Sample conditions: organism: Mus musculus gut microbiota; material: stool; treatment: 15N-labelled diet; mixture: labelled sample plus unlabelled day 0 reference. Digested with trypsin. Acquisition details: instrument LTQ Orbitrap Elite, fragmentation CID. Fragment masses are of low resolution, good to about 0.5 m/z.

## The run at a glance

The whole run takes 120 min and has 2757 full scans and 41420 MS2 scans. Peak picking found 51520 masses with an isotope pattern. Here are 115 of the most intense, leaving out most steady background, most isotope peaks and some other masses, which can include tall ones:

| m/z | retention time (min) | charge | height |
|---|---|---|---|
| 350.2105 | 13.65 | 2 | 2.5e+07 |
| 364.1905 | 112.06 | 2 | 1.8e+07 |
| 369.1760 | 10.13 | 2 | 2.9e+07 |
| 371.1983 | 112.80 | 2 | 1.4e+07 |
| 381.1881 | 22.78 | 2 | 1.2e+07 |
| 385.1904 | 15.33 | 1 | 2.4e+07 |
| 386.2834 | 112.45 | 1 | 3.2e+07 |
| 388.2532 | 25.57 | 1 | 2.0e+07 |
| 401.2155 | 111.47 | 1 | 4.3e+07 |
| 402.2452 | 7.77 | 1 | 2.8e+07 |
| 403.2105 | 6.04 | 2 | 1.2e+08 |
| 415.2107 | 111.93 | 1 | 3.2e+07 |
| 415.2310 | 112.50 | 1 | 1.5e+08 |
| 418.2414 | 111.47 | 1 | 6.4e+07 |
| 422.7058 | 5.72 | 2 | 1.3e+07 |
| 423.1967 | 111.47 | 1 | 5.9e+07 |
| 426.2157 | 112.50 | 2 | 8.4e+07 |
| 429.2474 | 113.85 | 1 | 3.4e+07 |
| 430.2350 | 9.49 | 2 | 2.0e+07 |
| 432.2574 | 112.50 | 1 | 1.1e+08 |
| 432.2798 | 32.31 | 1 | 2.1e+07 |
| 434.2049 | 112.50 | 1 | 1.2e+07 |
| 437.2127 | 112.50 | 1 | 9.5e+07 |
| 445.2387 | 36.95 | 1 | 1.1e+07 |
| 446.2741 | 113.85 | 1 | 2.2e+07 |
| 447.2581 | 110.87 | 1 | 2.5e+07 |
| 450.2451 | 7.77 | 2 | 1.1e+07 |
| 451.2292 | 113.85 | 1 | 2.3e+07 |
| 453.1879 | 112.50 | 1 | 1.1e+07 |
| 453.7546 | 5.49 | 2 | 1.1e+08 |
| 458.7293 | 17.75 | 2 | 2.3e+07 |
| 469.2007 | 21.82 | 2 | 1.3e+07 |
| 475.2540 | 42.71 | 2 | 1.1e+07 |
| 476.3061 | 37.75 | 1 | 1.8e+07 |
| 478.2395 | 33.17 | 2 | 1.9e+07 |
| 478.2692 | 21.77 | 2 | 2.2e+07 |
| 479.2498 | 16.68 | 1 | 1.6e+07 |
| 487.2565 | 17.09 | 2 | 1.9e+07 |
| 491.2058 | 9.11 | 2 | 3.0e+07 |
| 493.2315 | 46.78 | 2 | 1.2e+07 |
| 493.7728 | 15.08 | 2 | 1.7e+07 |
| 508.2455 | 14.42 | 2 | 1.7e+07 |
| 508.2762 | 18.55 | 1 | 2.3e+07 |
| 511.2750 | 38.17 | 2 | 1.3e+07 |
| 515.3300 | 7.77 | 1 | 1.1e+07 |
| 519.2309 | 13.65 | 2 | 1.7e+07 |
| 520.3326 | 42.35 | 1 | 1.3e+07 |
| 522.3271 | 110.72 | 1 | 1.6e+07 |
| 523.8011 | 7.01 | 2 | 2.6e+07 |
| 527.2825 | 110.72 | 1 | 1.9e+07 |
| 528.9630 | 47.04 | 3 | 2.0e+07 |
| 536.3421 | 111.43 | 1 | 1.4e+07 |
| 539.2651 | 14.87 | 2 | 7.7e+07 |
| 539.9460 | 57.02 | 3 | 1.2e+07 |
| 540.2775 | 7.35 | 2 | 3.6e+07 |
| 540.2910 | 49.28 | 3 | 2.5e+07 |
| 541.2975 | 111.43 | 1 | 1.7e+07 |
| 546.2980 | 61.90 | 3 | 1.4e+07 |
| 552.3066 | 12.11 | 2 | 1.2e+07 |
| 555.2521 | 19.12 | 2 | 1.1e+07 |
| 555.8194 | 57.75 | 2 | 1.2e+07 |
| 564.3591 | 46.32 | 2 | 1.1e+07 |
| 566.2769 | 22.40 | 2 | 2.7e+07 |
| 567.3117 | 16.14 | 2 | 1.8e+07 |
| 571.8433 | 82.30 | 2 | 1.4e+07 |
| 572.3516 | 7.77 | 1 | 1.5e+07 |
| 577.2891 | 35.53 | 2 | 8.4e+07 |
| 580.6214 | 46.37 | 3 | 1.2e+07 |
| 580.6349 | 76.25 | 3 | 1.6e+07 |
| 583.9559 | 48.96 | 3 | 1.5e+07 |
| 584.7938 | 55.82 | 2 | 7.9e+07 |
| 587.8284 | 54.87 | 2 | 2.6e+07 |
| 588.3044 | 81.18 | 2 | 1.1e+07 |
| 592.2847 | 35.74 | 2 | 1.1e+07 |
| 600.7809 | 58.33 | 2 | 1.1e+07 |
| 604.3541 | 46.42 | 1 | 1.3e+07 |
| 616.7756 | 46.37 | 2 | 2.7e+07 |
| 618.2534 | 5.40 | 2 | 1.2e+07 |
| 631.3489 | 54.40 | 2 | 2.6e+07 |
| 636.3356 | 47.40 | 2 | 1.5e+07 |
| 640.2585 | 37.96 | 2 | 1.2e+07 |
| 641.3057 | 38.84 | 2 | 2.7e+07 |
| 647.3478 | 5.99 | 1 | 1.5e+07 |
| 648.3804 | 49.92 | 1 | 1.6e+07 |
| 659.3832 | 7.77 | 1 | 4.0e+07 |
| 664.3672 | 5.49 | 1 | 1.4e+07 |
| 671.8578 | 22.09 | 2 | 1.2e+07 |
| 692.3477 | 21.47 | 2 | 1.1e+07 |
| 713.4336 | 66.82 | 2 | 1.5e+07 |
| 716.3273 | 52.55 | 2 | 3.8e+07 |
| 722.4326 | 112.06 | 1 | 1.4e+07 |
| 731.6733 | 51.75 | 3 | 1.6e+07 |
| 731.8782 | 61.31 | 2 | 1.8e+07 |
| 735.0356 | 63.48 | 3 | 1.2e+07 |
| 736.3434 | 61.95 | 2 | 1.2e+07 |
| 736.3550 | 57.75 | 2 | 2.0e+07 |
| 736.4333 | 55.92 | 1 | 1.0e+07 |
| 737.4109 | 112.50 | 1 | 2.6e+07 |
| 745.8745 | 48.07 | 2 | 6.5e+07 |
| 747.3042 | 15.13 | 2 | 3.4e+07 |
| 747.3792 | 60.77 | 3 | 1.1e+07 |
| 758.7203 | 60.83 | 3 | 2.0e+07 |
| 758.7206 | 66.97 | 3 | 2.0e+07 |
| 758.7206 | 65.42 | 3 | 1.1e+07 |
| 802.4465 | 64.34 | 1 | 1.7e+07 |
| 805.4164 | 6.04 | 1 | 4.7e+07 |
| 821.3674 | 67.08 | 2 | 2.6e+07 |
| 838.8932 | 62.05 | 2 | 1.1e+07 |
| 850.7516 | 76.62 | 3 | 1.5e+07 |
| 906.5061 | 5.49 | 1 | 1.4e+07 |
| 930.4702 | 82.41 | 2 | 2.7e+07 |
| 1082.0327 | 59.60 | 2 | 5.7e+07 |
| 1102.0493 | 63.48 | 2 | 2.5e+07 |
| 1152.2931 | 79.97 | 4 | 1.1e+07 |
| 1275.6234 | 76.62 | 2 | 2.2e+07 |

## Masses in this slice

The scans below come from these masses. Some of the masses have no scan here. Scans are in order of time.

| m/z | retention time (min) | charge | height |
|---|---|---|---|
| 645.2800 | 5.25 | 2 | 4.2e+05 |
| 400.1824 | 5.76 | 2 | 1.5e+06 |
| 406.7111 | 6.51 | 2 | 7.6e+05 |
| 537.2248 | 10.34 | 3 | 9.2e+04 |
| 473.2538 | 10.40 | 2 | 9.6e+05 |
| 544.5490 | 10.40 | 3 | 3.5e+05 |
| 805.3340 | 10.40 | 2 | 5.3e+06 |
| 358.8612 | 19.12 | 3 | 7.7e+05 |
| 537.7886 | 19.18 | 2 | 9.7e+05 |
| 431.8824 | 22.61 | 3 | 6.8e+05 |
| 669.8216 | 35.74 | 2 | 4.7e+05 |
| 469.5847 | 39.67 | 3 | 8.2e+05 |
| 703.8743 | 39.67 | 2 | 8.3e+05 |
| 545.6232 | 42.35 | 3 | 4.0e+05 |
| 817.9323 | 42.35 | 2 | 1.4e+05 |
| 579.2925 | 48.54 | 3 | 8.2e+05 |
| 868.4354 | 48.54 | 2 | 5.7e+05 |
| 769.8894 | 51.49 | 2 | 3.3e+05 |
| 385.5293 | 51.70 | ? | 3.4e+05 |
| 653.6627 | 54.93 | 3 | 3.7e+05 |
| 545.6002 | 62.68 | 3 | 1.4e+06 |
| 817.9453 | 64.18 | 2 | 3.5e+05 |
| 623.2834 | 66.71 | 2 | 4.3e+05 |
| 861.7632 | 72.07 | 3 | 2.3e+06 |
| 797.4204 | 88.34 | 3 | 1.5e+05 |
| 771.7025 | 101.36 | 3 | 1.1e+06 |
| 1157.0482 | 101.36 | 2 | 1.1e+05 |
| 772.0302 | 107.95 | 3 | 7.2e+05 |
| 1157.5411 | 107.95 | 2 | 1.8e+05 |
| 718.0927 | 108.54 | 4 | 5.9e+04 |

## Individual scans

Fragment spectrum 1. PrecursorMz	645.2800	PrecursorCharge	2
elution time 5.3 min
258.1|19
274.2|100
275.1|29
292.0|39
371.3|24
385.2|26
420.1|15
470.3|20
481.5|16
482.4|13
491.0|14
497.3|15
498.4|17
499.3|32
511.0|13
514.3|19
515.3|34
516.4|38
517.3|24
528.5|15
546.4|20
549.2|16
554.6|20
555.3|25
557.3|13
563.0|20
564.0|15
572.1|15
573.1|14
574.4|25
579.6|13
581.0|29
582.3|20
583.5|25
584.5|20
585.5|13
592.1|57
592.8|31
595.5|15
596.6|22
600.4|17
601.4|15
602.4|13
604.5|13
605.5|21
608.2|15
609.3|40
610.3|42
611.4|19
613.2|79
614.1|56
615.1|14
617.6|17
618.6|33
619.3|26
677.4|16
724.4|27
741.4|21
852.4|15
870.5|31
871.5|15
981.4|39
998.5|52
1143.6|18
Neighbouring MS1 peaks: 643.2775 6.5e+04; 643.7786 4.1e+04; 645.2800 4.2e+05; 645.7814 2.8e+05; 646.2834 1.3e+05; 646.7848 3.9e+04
Ions assigned: 499.3 (y4), 613.2 (y6), 741.4 (y7), 371.3 (y7^2+), 870.5 (y8), 998.5 (y9), 420.1 (b3), 549.2 (b4), 677.4 (b5), 1143.6 (b10), 724.4 (y7-17), 852.4 (y8-18), 274.2 (b2-18), 871.5 (y8 isotope)
Best match: YQQEQGGHQSQ
Assignment confidence: 0.99

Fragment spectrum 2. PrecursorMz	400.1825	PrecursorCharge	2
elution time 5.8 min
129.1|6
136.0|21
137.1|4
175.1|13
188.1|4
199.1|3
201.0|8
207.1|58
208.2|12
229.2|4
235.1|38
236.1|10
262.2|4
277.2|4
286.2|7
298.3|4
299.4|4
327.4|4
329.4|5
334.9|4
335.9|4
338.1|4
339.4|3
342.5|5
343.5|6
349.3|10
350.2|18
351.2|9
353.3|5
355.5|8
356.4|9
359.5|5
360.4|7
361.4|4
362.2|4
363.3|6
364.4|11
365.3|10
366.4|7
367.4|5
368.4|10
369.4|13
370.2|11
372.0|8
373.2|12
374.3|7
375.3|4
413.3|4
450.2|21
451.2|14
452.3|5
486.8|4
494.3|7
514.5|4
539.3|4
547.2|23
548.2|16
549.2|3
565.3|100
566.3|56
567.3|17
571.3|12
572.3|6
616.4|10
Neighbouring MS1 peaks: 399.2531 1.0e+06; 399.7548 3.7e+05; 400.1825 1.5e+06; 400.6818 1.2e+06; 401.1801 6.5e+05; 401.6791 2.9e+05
Ions assigned: 175.1 (y1), 262.2 (y2), 349.3 (y3), 450.2 (y4), 565.3 (y5), 235.1 (b2), 350.2 (b3), 207.1 (a2), 136.0 (immonium Y)
Best match: AYDTSSR
Assignment confidence: 0.99

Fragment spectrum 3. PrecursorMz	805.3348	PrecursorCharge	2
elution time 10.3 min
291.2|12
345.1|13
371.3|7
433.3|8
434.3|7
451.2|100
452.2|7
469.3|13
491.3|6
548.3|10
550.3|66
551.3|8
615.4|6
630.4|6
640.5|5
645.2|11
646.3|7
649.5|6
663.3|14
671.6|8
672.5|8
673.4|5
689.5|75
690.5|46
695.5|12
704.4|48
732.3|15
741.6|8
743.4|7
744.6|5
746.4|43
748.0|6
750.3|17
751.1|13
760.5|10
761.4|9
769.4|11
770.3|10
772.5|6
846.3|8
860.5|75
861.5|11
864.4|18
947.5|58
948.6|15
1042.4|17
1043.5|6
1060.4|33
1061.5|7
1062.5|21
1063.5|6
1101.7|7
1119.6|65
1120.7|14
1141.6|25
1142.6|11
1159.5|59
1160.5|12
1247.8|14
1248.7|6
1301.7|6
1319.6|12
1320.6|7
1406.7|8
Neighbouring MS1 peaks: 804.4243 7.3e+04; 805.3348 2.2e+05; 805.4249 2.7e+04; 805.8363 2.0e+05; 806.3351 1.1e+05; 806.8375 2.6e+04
Ions assigned: 291.2 (y3), 451.2 (y4), 550.3 (y5), 649.5 (y6), 746.4 (y7), 860.5 (y9), 947.5 (y10), 1062.5 (y11), 1119.6 (y12), 1247.8 (y13), 704.4 (y14^2+), 748.0 (y15^2+), 491.3 (b4), 548.3 (b5), 663.3 (b6), 750.3 (b7), 864.4 (b9), 1060.4 (b11), 1159.5 (b12), 1319.6 (b13), 1406.7 (b14), 433.3 (y4-18), 1101.7 (y12-18), 615.4 (y13-18^2+), 695.5 (y14-18^2+), 345.1 (b3-18), 645.2 (b6-18), 732.3 (b7-18), 846.3 (b9-18), 1042.4 (b11-18), 1141.6 (b12-18), 452.2 (y4 isotope), 551.3 (y5 isotope), 861.5 (y9 isotope), 948.6 (y10 isotope), 1061.5 (b11 isotope), 1063.5 (y11 isotope), 1120.7 (y12 isotope), 1142.6 (b12-18 isotope), 1160.5 (b12 isotope), 1248.7 (y13 isotope), 1320.6 (b13 isotope)
Best match: DSC[Carbamidomethyl]QGDSGGPVVC[Carbamidomethyl]SGK
Assignment confidence: 0.99

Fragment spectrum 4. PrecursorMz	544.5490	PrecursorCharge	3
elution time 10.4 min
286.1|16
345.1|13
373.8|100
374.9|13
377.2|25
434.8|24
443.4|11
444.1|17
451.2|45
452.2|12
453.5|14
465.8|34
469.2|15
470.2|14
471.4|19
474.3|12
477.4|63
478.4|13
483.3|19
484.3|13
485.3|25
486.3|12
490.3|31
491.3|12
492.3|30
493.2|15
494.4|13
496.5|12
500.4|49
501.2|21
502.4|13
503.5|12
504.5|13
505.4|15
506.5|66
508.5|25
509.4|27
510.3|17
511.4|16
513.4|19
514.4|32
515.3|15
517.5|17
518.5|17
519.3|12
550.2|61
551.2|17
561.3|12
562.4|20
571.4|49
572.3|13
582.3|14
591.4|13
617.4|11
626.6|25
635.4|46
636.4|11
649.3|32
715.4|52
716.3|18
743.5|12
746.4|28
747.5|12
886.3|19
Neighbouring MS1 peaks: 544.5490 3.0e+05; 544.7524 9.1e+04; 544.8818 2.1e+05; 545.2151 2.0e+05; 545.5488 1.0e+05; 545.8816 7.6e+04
Relative to scan 3, this peptide measures about 21.97 Da heavier. Shared peaks include scan 3's y4, y5, y6 and y7. Shifted by that mass, divided by the ion's charge: that scan's b9 to 886.3, y14^2+ to 715.4.
Ions assigned: 451.2 (y4), 550.2 (y5), 649.3 (y6), 746.4 (y7), 373.8 (y7^2+), 474.3 (y10^2+), 571.4 (y12^2+), 635.4 (y13^2+), 715.4 (y14^2+), 886.3 (b9), 492.3 (b10^2+), 591.4 (b12^2+), 743.5 (b15^2+), 345.1 (b3-18), 452.2 (y4 isotope), 551.2 (y5 isotope), 747.5 (y7 isotope)
Best match: DSC[Carbamidomethyl]QGDSGGPVVC[Carbamidomethyl]SGK, carrying a sodium ion in place of a proton (+21.982 Da) at an undetermined site
Assignment confidence: 0.90

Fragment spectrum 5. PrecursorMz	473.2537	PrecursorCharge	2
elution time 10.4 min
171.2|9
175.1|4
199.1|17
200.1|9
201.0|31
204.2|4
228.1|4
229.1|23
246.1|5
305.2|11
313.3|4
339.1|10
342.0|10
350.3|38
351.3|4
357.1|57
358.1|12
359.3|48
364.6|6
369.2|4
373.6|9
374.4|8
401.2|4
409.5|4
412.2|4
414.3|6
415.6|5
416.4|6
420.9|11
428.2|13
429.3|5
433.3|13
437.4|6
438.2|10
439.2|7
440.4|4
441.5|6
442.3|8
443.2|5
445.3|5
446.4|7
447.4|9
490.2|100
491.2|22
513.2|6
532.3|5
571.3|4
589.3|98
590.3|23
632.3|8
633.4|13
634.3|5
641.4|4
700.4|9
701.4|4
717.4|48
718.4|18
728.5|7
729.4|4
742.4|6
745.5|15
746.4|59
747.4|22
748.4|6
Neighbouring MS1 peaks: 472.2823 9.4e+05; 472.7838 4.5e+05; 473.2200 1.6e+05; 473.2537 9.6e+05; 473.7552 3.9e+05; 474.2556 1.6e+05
Ions assigned: 204.2 (y2), 305.2 (y3), 433.3 (y4), 490.2 (y5), 589.3 (y6), 717.4 (y7), 359.3 (y7^2+), 229.1 (b2), 357.1 (b3), 513.2 (b5), 641.4 (b6), 742.4 (b7), 571.3 (y6-18), 339.1 (b3-18), 438.2 (b4-18), 201.0 (a2), 428.2 (a4), 358.1 (b3 isotope), 491.2 (y5 isotope), 590.3 (y6 isotope), 718.4 (y7 isotope)
Best match: DLQVGQTGK
Assignment confidence: 0.99

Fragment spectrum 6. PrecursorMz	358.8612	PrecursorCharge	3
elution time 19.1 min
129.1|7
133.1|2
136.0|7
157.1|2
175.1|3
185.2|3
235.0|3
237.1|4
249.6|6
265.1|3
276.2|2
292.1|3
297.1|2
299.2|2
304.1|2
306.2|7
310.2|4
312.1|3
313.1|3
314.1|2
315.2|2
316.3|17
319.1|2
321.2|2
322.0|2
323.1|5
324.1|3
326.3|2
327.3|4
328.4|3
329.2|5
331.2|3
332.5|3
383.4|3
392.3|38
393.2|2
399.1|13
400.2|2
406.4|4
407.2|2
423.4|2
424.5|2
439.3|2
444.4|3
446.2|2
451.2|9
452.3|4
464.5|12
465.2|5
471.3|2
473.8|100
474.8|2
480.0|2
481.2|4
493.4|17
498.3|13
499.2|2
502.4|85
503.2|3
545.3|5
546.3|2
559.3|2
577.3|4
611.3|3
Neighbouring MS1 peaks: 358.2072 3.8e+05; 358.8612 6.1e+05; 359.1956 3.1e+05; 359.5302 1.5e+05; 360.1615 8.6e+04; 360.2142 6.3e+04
Ions assigned: 175.1 (y1), 312.1 (y2), 399.1 (y3), 498.3 (y4), 611.3 (y5), 392.3 (y7^2+), 473.8 (y8^2+), 316.3 (y8^3+), 502.4 (y9^2+), 129.1 (b2), 292.1 (b3), 577.3 (b6), 451.2 (b9^2+), 493.4 (y9-18^2+), 136.0 (immonium Y), 400.2 (y3 isotope), 499.2 (y4 isotope)
Best match: AGYTAIVSHR
Assignment confidence: 0.99

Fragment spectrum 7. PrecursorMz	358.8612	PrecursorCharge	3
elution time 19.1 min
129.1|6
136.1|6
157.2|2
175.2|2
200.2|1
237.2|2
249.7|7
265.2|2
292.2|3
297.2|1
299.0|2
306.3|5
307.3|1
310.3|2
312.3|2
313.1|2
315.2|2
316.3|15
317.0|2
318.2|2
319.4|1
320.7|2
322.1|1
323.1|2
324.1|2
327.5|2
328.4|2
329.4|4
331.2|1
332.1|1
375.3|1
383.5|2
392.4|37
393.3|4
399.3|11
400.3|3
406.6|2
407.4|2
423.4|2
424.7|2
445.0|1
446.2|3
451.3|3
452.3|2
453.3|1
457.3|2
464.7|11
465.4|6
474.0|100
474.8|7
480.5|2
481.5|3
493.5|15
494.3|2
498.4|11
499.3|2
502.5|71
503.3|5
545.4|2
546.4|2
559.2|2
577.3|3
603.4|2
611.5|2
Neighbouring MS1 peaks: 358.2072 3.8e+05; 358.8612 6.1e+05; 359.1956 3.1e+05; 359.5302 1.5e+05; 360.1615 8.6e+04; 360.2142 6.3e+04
The same precursor as scan 6 and at about the same time. Recurring here: scan 6's y1, y2, y3, y4, y7^2+, y8^2+, y8^3+ and y9^2+.
Ions assigned: 175.2 (y1), 312.3 (y2), 399.3 (y3), 498.4 (y4), 249.7 (y4^2+), 306.3 (y5^2+), 392.4 (y7^2+), 474.0 (y8^2+), 316.3 (y8^3+), 502.5 (y9^2+), 129.1 (b2), 292.2 (b3), 577.3 (b6), 493.5 (y9-18^2+), 136.1 (immonium Y), 400.3 (y3 isotope), 499.3 (y4 isotope)
Best match: AGYTAIVSHR
Assignment confidence: 0.99

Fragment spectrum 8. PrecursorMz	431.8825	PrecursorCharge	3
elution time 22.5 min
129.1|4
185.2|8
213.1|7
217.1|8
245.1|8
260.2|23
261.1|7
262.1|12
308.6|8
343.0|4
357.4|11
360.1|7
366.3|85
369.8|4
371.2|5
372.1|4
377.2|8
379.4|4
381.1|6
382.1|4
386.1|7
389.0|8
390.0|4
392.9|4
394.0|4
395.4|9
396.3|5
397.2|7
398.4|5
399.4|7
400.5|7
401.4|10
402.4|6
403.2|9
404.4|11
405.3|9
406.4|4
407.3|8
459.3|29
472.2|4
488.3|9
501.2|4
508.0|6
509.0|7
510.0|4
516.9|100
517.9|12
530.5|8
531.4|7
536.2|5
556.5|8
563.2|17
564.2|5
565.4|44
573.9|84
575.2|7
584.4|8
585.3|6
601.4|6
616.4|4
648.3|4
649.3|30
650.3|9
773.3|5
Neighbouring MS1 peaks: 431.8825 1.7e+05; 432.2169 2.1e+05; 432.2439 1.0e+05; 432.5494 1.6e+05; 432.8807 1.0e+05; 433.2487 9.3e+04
Ions assigned: 260.2 (y2), 488.3 (y5), 648.3 (y6), 360.1 (y7^2+), 516.9 (y10^2+), 573.9 (y11^2+), 575.2 (b5), 371.2 (b3-18), 565.4 (b11-18^2+)
Best match: FLQDAAC[Carbamidomethyl]GGNLK
Assignment confidence: 0.80

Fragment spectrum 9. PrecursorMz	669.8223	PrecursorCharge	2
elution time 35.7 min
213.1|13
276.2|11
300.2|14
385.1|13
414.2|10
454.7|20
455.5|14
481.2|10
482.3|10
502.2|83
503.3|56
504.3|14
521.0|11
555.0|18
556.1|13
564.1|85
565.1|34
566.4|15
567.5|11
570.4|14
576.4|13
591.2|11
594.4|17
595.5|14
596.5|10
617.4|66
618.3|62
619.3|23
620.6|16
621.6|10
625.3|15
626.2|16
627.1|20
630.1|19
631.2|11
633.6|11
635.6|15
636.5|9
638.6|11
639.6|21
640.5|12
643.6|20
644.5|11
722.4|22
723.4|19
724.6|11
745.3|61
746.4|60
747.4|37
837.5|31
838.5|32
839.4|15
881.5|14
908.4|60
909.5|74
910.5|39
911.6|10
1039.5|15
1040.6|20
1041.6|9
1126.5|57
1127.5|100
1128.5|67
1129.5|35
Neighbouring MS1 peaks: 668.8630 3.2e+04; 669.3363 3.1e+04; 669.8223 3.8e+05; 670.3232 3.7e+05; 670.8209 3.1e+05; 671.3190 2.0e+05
Ions assigned: 276.2 (y2), 502.2 (y4), 617.4 (y5), 745.3 (y6), 908.4 (y7), 1039.5 (y8), 1126.5 (y9), 564.1 (y9^2+), 620.6 (y10^2+), 213.1 (b2), 300.2 (b3), 594.4 (b5), 722.4 (b6), 837.5 (b7), 566.4 (a5)
Best match: VISMYQDPETR
Assignment confidence: 0.99

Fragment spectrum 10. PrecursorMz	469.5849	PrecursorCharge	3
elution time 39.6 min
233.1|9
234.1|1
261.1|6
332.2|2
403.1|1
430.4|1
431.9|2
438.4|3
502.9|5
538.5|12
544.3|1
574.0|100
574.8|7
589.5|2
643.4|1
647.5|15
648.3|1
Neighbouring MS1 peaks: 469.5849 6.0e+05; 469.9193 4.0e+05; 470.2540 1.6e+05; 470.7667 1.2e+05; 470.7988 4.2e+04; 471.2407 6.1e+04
Ions assigned: 502.9 (y9^2+), 538.5 (y10^2+), 574.0 (y11^2+), 647.5 (y12^2+), 261.1 (b2), 233.1 (a2)
Best match: LFAAEAASDVTRR
Assignment confidence: 0.99

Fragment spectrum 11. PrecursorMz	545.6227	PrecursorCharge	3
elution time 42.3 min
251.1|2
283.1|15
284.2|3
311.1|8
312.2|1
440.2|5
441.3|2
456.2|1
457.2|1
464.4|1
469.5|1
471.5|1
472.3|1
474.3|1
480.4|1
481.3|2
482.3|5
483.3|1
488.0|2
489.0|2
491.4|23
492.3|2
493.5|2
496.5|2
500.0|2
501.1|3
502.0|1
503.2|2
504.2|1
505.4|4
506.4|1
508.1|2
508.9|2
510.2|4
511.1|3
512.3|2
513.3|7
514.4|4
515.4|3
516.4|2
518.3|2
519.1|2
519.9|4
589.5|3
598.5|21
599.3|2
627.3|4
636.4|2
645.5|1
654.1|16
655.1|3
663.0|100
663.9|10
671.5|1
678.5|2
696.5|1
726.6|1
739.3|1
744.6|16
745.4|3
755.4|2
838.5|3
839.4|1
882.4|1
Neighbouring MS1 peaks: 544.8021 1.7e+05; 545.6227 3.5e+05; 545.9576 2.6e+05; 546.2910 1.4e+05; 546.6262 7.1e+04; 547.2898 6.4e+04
Ions assigned: 513.3 (y4), 627.3 (y5), 491.4 (y8^2+), 598.5 (y10^2+), 663.0 (y11^2+), 744.6 (y12^2+), 311.1 (b2), 440.2 (b3), 482.3 (y8-18^2+), 283.1 (a2), 654.1 (y11-18^2+ or b5), 441.3 (b3 isotope)
Best match: FYEITPEKNPQLR
Assignment confidence: 0.90

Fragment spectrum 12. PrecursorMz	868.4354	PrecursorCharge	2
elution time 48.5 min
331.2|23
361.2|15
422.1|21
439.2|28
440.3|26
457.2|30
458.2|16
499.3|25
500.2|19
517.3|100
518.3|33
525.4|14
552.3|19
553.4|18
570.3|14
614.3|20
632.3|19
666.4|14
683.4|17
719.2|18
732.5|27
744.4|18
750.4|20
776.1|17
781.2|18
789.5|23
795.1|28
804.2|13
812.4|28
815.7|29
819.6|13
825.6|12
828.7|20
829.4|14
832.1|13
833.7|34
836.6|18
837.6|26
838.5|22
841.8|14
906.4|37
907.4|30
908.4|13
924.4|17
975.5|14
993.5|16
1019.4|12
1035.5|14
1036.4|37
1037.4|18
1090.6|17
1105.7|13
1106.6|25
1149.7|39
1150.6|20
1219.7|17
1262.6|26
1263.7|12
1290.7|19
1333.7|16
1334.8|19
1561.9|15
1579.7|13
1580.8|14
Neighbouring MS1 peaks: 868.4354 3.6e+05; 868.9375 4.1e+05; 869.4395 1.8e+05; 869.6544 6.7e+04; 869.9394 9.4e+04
Ions assigned: 331.2 (y2), 517.3 (y4), 632.3 (y5), 924.4 (y7), 732.5 (y12^2+), 789.5 (y13^2+), 457.2 (b5), 570.3 (b6), 683.4 (b7), 812.4 (b8), 975.5 (b9), 1219.7 (b11), 1561.9 (b14), 499.3 (y4-18), 614.3 (y5-18), 744.4 (y6-17), 1035.5 (y8-18), 1036.4 (y8-17), 1262.6 (y10-17), 1333.7 (y11-17), 439.2 (b5-18), 552.3 (b6-18), 666.4 (b7-17), 518.3 (y4 isotope), 1037.4 (y8-17 isotope), 1263.7 (y10-17 isotope)
Best match: SANIALIEYEDGERR
Assignment confidence: 0.99

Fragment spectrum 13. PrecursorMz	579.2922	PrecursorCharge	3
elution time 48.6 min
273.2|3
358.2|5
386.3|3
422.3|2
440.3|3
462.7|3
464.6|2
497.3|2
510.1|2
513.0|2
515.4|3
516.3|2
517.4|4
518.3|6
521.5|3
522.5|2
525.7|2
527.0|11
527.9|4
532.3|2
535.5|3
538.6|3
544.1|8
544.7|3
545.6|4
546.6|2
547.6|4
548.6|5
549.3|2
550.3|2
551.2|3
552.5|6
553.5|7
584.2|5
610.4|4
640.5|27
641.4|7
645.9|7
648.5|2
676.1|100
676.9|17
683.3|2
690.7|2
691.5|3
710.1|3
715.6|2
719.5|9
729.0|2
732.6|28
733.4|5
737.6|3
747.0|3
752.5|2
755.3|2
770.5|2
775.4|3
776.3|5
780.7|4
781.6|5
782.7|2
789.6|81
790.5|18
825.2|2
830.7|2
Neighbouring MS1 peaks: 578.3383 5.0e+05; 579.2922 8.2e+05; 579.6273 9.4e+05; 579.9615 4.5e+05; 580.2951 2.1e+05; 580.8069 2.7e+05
Same neutral mass as scan 12, at another charge and at about the same time. Shared peaks include that scan's y4, y12^2+ and y13^2+.
Ions assigned: 517.4 (y4), 640.5 (y10^2+), 676.1 (y11^2+), 732.6 (y12^2+), 789.6 (y13^2+), 273.2 (b3), 386.3 (b4), 527.0 (y13^3+ or y8^2+)
Best match: SANIALIEYEDGERR
Assignment confidence: 0.99

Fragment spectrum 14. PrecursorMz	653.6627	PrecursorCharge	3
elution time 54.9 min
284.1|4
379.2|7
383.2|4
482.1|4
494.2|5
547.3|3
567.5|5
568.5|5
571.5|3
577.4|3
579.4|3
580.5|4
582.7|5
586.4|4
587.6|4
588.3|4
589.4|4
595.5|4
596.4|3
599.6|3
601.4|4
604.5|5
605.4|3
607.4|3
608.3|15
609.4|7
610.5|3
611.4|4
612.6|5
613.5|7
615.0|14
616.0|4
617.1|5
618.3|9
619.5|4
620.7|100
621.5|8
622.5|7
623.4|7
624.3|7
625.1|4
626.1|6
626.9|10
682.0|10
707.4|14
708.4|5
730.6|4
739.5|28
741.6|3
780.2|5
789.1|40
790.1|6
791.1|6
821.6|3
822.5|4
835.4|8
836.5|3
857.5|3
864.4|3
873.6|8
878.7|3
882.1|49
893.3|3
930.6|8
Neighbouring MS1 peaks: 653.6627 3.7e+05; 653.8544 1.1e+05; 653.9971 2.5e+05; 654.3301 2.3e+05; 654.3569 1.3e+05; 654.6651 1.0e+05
Ions assigned: 379.2 (y3), 494.2 (y4), 608.3 (y5), 707.4 (y6), 835.4 (y7), 682.0 (y12^2+), 739.5 (y13^2+), 789.1 (y14^2+), 882.1 (y15^2+), 620.7 (y16^3+), 383.2 (b3), 626.9 (b11^2+), 615.0 (y16-18^3+ or y16-17^3+), 618.3 (b11-17^2+ or b11-18^2+), 609.4 (y5 isotope), 708.4 (y6 isotope), 836.5 (y7 isotope)
Best match: VPWVDDKGQVQVNN[Deamidated]GFR
Assignment confidence: 0.95

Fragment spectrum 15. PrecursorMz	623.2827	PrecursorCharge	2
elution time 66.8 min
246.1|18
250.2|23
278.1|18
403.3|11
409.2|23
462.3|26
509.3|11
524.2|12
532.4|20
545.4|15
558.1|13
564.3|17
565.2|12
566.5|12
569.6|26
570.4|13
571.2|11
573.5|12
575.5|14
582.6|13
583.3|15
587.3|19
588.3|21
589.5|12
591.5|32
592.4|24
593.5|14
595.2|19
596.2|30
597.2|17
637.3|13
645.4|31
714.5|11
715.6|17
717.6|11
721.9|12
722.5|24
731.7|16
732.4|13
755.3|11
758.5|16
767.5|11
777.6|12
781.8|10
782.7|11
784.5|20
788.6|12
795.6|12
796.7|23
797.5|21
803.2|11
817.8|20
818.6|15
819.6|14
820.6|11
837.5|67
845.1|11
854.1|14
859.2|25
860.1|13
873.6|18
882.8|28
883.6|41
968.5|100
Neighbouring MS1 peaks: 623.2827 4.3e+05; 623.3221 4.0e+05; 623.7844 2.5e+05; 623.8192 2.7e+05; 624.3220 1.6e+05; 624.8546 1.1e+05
Ions assigned: 246.1 (y2), 462.3 (y4), 722.5 (y6), 837.5 (y7), 968.5 (y8), 566.5 (y9^2+), 278.1 (b2), 409.2 (b3), 524.2 (b4), 637.3 (b5), 250.2 (a2)
Best match: NYMDLFTDAR
Assignment confidence: 0.95

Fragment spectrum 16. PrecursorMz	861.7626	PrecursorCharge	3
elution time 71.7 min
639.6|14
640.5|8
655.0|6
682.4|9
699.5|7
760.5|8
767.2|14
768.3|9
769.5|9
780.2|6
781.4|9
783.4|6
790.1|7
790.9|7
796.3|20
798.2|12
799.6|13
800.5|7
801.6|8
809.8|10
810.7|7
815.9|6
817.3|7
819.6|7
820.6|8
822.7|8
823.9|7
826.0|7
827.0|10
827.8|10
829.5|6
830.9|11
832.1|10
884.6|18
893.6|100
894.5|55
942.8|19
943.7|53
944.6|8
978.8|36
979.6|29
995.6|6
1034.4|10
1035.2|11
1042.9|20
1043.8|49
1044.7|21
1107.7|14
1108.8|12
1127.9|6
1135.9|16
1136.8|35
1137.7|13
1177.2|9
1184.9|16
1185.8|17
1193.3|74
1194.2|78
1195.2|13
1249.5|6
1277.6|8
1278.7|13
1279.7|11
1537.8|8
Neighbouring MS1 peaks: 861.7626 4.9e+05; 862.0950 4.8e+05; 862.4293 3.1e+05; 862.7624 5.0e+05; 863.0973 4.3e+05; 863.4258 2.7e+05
Ions assigned: 767.2 (y6), 995.6 (y8), 1278.7 (y10), 893.6 (y14^2+), 942.8 (y15^2+), 978.8 (y16^2+), 1042.9 (y17^2+), 1107.7 (y18^2+), 1135.9 (y19^2+), 1193.3 (y20^2+), 699.5 (b7), 798.2 (b8), 884.6 (y14-18^2+), 682.4 (b7-17), 780.2 (b8-18), 781.4 (b8-17), 768.3 (y6 isotope), 1279.7 (y10 isotope)
Best match: VVNGEEAVPHSWPWQ[Deamidated]VSLQYEK
Assignment confidence: 0.60
Next best: VVNGEEAVPHSWPWQVSLQ[Deamidated]YEK 0.25
Same sequence; the site is what is uncertain.

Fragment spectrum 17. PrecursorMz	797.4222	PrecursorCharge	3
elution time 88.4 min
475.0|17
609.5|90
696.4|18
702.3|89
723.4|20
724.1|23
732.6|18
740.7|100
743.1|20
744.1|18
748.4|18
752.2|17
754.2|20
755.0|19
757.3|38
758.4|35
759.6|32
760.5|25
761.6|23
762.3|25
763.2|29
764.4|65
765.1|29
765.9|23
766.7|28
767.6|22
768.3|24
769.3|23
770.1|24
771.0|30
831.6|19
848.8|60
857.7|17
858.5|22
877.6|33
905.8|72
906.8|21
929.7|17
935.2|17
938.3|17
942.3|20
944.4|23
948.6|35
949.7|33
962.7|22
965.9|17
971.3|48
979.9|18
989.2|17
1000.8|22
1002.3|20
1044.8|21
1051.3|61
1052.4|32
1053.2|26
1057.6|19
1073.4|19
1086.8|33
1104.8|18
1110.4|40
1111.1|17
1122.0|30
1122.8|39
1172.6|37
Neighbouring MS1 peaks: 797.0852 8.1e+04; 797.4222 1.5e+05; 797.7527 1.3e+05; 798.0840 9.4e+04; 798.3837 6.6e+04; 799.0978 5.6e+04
Ions assigned: 877.6 (y8), 948.6 (y9), 475.0 (y9^2+), 1104.8 (y11), 609.5 (y12^2+), 723.4 (y14^2+), 848.8 (y16^2+), 905.8 (y17^2+), 971.3 (y18^2+), 702.3 (y19^3+), 1110.4 (y20^2+), 740.7 (y20^3+), 764.4 (y21^3+), 831.6 (b7), 944.4 (b8), 1057.6 (b9), 1172.6 (b10), 757.3 (b14^2+), 1051.3 (b19^2+), 1086.8 (b20^2+), 1122.0 (b21^2+)
Best match: VADYMNHLIDIGVAGFRLDAAK with an M+1 precursor
Assignment confidence: 0.98

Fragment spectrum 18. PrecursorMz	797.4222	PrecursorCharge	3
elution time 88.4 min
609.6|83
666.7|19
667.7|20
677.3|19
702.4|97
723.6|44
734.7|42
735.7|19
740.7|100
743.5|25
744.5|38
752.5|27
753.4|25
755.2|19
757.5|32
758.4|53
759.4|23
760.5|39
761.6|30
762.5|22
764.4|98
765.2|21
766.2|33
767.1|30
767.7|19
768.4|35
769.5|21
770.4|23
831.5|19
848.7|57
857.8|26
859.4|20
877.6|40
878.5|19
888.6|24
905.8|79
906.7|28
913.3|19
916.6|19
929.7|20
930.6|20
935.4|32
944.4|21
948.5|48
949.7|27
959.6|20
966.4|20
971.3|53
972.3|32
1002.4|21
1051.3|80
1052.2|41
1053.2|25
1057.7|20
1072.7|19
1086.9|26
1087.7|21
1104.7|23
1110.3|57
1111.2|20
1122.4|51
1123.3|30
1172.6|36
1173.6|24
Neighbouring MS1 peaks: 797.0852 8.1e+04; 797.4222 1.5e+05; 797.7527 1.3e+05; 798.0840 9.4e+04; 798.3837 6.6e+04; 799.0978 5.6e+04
Ions assigned: 877.6 (y8), 948.5 (y9), 1104.7 (y11), 609.6 (y12^2+), 723.6 (y14^2+), 848.7 (y16^2+), 905.8 (y17^2+), 971.3 (y18^2+), 702.4 (y19^3+), 1110.3 (y20^2+), 740.7 (y20^3+), 764.4 (y21^3+), 831.5 (b7), 944.4 (b8), 1057.7 (b9), 1172.6 (b10), 1051.3 (b19^2+), 1086.9 (b20^2+), 1122.4 (b21^2+), 878.5 (y8 isotope), 1173.6 (b10 isotope)
Best match: VADYMNHLIDIGVAGFRLDAAK with an M+1 precursor
Assignment confidence: 0.98

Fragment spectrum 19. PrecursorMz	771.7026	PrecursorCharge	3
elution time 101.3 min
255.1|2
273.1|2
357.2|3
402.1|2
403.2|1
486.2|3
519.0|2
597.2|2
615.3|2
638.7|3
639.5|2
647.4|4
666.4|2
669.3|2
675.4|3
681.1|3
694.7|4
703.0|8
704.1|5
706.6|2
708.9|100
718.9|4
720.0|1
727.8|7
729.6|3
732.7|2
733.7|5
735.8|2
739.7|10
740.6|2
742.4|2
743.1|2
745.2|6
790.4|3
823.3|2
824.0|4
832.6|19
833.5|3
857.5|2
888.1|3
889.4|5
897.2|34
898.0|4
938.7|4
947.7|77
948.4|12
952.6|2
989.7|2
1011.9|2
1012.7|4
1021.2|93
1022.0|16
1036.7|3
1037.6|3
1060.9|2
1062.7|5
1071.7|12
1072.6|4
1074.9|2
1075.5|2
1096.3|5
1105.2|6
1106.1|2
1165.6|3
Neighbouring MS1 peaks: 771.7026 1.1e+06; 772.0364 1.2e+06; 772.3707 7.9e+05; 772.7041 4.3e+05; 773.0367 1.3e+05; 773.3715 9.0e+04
Ions assigned: 675.4 (y5), 790.4 (y6), 1036.7 (y8), 1165.6 (y9), 647.4 (y10^2+), 832.6 (y13^2+), 897.2 (y14^2+), 947.7 (y15^2+), 1021.2 (y16^2+), 1071.7 (y17^2+), 708.9 (y17-18^3+), 255.1 (b3-18)
Best match: NGTFTEEQIQEFVDHFIMK
Assignment confidence: 0.99

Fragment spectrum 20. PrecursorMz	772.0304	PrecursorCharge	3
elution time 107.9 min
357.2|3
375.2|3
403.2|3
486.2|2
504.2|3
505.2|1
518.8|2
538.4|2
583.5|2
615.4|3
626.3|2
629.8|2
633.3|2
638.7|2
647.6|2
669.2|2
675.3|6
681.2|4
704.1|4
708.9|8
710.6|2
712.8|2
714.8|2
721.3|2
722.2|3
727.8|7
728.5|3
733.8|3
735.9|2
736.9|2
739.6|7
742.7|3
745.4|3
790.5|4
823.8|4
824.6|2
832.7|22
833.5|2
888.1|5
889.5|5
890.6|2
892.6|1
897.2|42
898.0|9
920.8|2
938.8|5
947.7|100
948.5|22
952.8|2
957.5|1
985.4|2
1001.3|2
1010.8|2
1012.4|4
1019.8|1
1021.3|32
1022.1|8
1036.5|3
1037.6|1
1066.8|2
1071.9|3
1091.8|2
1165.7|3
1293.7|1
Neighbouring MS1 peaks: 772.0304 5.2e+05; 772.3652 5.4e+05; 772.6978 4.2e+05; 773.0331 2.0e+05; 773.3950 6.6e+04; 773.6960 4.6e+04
Relative to scan 19, the neutral mass is about 0.98 Da heavier. Shared peaks include that scan's y5, y6, y8, y9, y13^2+, y14^2+, y15^2+ and y16^2+.
Ions assigned: 675.3 (y5), 790.5 (y6), 889.5 (y7), 1036.5 (y8), 518.8 (y8^2+), 1165.7 (y9), 583.5 (y9^2+), 832.7 (y13^2+), 897.2 (y14^2+), 947.7 (y15^2+), 1021.3 (y16^2+), 403.2 (b4-18), 504.2 (b5-18), 505.2 (b5-18 isotope), 890.6 (y7 isotope), 1037.6 (y8 isotope)
Best match: N[Deamidated]GTFTEEQIQEFVDHFIMK
Assignment confidence: 0.60
Next best: NGTFTEEQIQ[Deamidated]EFVDHFIMK 0.15; NGTFTEEQIQEFVDHFIMK with an M+1 precursor 0.05; NGTFTEEQ[Deamidated]IQEFVDHFIMK 0.05

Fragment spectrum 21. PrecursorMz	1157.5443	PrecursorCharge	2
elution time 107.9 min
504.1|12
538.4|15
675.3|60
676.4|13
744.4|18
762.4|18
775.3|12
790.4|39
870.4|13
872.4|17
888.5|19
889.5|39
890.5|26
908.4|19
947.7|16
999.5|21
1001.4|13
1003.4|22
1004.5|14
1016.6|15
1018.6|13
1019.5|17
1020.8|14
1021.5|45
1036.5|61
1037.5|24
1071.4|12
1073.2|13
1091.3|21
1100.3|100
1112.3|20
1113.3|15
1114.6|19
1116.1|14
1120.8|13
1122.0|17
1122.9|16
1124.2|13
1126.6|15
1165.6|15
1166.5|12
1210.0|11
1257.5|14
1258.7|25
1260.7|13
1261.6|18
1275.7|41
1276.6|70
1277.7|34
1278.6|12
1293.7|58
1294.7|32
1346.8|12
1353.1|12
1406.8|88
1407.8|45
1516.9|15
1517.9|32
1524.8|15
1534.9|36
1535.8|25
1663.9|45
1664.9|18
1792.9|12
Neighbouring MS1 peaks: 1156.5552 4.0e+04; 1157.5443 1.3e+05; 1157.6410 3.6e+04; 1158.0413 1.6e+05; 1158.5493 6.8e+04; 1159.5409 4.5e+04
Compared with scan 19, this peptide measures about 0.99 Da heavier. Recurring here: that scan's y5, y6, y8, y9 and y15^2+.
Ions assigned: 538.4 (y4), 675.3 (y5), 790.4 (y6), 889.5 (y7), 1036.5 (y8), 1165.6 (y9), 1293.7 (y10), 1406.8 (y11), 1534.9 (y12), 1663.9 (y13), 1792.9 (y14), 947.7 (y15^2+), 1100.3 (y18^2+), 908.4 (b8), 1021.5 (b9), 1278.6 (b11), 1524.8 (b13), 872.4 (y7-17), 1018.6 (y8-18), 1019.5 (y8-17), 1276.6 (y10-17), 762.4 (b7-18), 1260.7 (b11-18), 1261.6 (b11-17), 676.4 (y5 isotope), 1037.5 (y8 isotope), 1166.5 (y9 isotope), 1277.7 (y10-17 isotope), 1294.7 (y10 isotope), 1407.8 (y11 isotope), 1535.8 (y12 isotope), 1664.9 (y13 isotope)
Best match: N[Deamidated]GTFTEEQIQEFVDHFIMK
Assignment confidence: 0.99

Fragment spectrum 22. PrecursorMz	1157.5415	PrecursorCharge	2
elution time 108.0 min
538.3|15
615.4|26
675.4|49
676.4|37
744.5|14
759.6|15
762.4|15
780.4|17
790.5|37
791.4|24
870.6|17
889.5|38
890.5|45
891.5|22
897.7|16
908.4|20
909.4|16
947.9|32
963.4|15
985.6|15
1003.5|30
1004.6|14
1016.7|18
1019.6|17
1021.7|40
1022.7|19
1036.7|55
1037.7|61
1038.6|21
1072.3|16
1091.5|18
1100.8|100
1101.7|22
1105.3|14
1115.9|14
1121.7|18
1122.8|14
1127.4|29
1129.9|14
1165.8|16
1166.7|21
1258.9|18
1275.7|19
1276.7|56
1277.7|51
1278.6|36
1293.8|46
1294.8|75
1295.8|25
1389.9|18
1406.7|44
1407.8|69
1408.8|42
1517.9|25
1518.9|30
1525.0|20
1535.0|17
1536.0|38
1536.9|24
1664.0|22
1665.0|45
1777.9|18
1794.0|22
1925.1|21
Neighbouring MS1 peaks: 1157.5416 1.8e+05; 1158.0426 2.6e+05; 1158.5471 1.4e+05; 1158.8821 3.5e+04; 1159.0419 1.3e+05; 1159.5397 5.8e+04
Ions assigned: 538.3 (y4), 675.4 (y5), 790.5 (y6), 889.5 (y7), 1036.7 (y8), 1165.8 (y9), 1293.8 (y10), 1406.7 (y11), 1536.0 (y12), 1665.0 (y13), 1794.0 (y14), 897.7 (y14^2+), 947.9 (y15^2+), 1072.3 (y17^2+), 1100.8 (y18^2+), 908.4 (b8), 1525.0 (b13), 1275.7 (y10-18), 1389.9 (y11-17), 1517.9 (y12-18), 1518.9 (y12-17), 762.4 (b7-17), 890.5 (b8-18), 1003.5 (b9-18), 1407.8 (b12-18), 1021.7 (b9 or y16^2+), 791.4 (y6 isotope), 1408.8 (b12-18 isotope), 1536.9 (y12 isotope)
Best match: NGTFTEEQ[Deamidated]IQEFVDHFIMK
Assignment confidence: 0.35
Next best: N[Deamidated]GTFTEEQIQEFVDHFIMK 0.10
Same sequence; the site is what is uncertain.

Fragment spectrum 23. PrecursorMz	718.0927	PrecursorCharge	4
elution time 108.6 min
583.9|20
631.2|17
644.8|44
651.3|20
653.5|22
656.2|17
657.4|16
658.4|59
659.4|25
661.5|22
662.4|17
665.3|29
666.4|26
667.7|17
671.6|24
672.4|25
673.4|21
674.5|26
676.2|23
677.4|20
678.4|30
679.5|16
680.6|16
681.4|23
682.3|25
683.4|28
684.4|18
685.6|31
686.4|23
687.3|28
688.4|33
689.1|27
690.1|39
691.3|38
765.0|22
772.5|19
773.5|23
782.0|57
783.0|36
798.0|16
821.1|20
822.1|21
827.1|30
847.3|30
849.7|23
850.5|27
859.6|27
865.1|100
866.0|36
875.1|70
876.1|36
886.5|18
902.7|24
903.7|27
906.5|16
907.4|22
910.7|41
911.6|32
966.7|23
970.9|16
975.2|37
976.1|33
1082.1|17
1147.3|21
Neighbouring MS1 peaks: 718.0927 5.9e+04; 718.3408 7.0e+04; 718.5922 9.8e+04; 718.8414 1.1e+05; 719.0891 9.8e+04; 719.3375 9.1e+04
Ions assigned: 658.4 (y6), 772.5 (y7), 661.5 (y12^2+), 782.0 (y14^2+), 875.1 (y15^2+), 910.7 (y16^2+), 975.2 (y17^2+), 1082.1 (y19^2+), 659.4 (y6 isotope)
Best match: YNNWETIEAWIQQVANDNPDLVSK, carrying a sodium ion in place of a proton (+21.982 Da) at an undetermined site
Assignment confidence: 0.30

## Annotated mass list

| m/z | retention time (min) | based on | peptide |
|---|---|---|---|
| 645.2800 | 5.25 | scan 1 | YQQEQGGHQSQ |
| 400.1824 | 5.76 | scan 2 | AYDTSSR |
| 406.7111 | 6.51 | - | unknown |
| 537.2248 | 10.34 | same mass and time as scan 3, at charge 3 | DSC[Carbamidomethyl]QGDSGGPVVC[Carbamidomethyl]SGK |
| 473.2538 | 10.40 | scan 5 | DLQVGQTGK |
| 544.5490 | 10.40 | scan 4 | DSC[Carbamidomethyl]QGDSGGPVVC[Carbamidomethyl]SGK with a sodium ion in place of a proton (+21.982 Da); the site is not settled |
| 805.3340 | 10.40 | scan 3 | DSC[Carbamidomethyl]QGDSGGPVVC[Carbamidomethyl]SGK |
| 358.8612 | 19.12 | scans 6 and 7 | AGYTAIVSHR |
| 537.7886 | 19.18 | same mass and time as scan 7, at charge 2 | AGYTAIVSHR |
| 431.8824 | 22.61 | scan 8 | FLQDAAC[Carbamidomethyl]GGNLK (uncertain) |
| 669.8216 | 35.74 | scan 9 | VISMYQDPETR |
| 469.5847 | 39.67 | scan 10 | LFAAEAASDVTRR |
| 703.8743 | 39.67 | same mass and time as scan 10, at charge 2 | LFAAEAASDVTRR |
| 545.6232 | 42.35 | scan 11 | FYEITPEKNPQLR |
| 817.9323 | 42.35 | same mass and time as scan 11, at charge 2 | FYEITPEKNPQLR |
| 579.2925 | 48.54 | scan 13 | SANIALIEYEDGERR |
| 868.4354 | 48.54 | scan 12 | SANIALIEYEDGERR |
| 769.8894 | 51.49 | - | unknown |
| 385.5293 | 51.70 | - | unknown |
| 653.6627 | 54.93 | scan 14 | VPWVDDKGQVQVNN[Deamidated]GFR |
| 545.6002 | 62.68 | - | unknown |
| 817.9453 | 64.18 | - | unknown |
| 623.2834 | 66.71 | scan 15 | NYMDLFTDAR |
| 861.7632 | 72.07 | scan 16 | VVNGEEAVPHSWPWQ[Deamidated]VSLQYEK (site uncertain) |
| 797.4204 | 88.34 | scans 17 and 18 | VADYMNHLIDIGVAGFRLDAAK with an M+1 precursor |
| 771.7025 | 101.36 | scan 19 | NGTFTEEQIQEFVDHFIMK |
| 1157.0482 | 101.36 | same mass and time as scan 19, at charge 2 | NGTFTEEQIQEFVDHFIMK |
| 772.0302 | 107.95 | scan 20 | N[Deamidated]GTFTEEQIQEFVDHFIMK (modification uncertain) |
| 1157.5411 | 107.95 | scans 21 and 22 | N[Deamidated]GTFTEEQIQEFVDHFIMK |
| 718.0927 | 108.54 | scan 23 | YNNWETIEAWIQQVANDNPDLVSK with a sodium ion in place of a proton (+21.982 Da) (unlocalised) (only a guess) |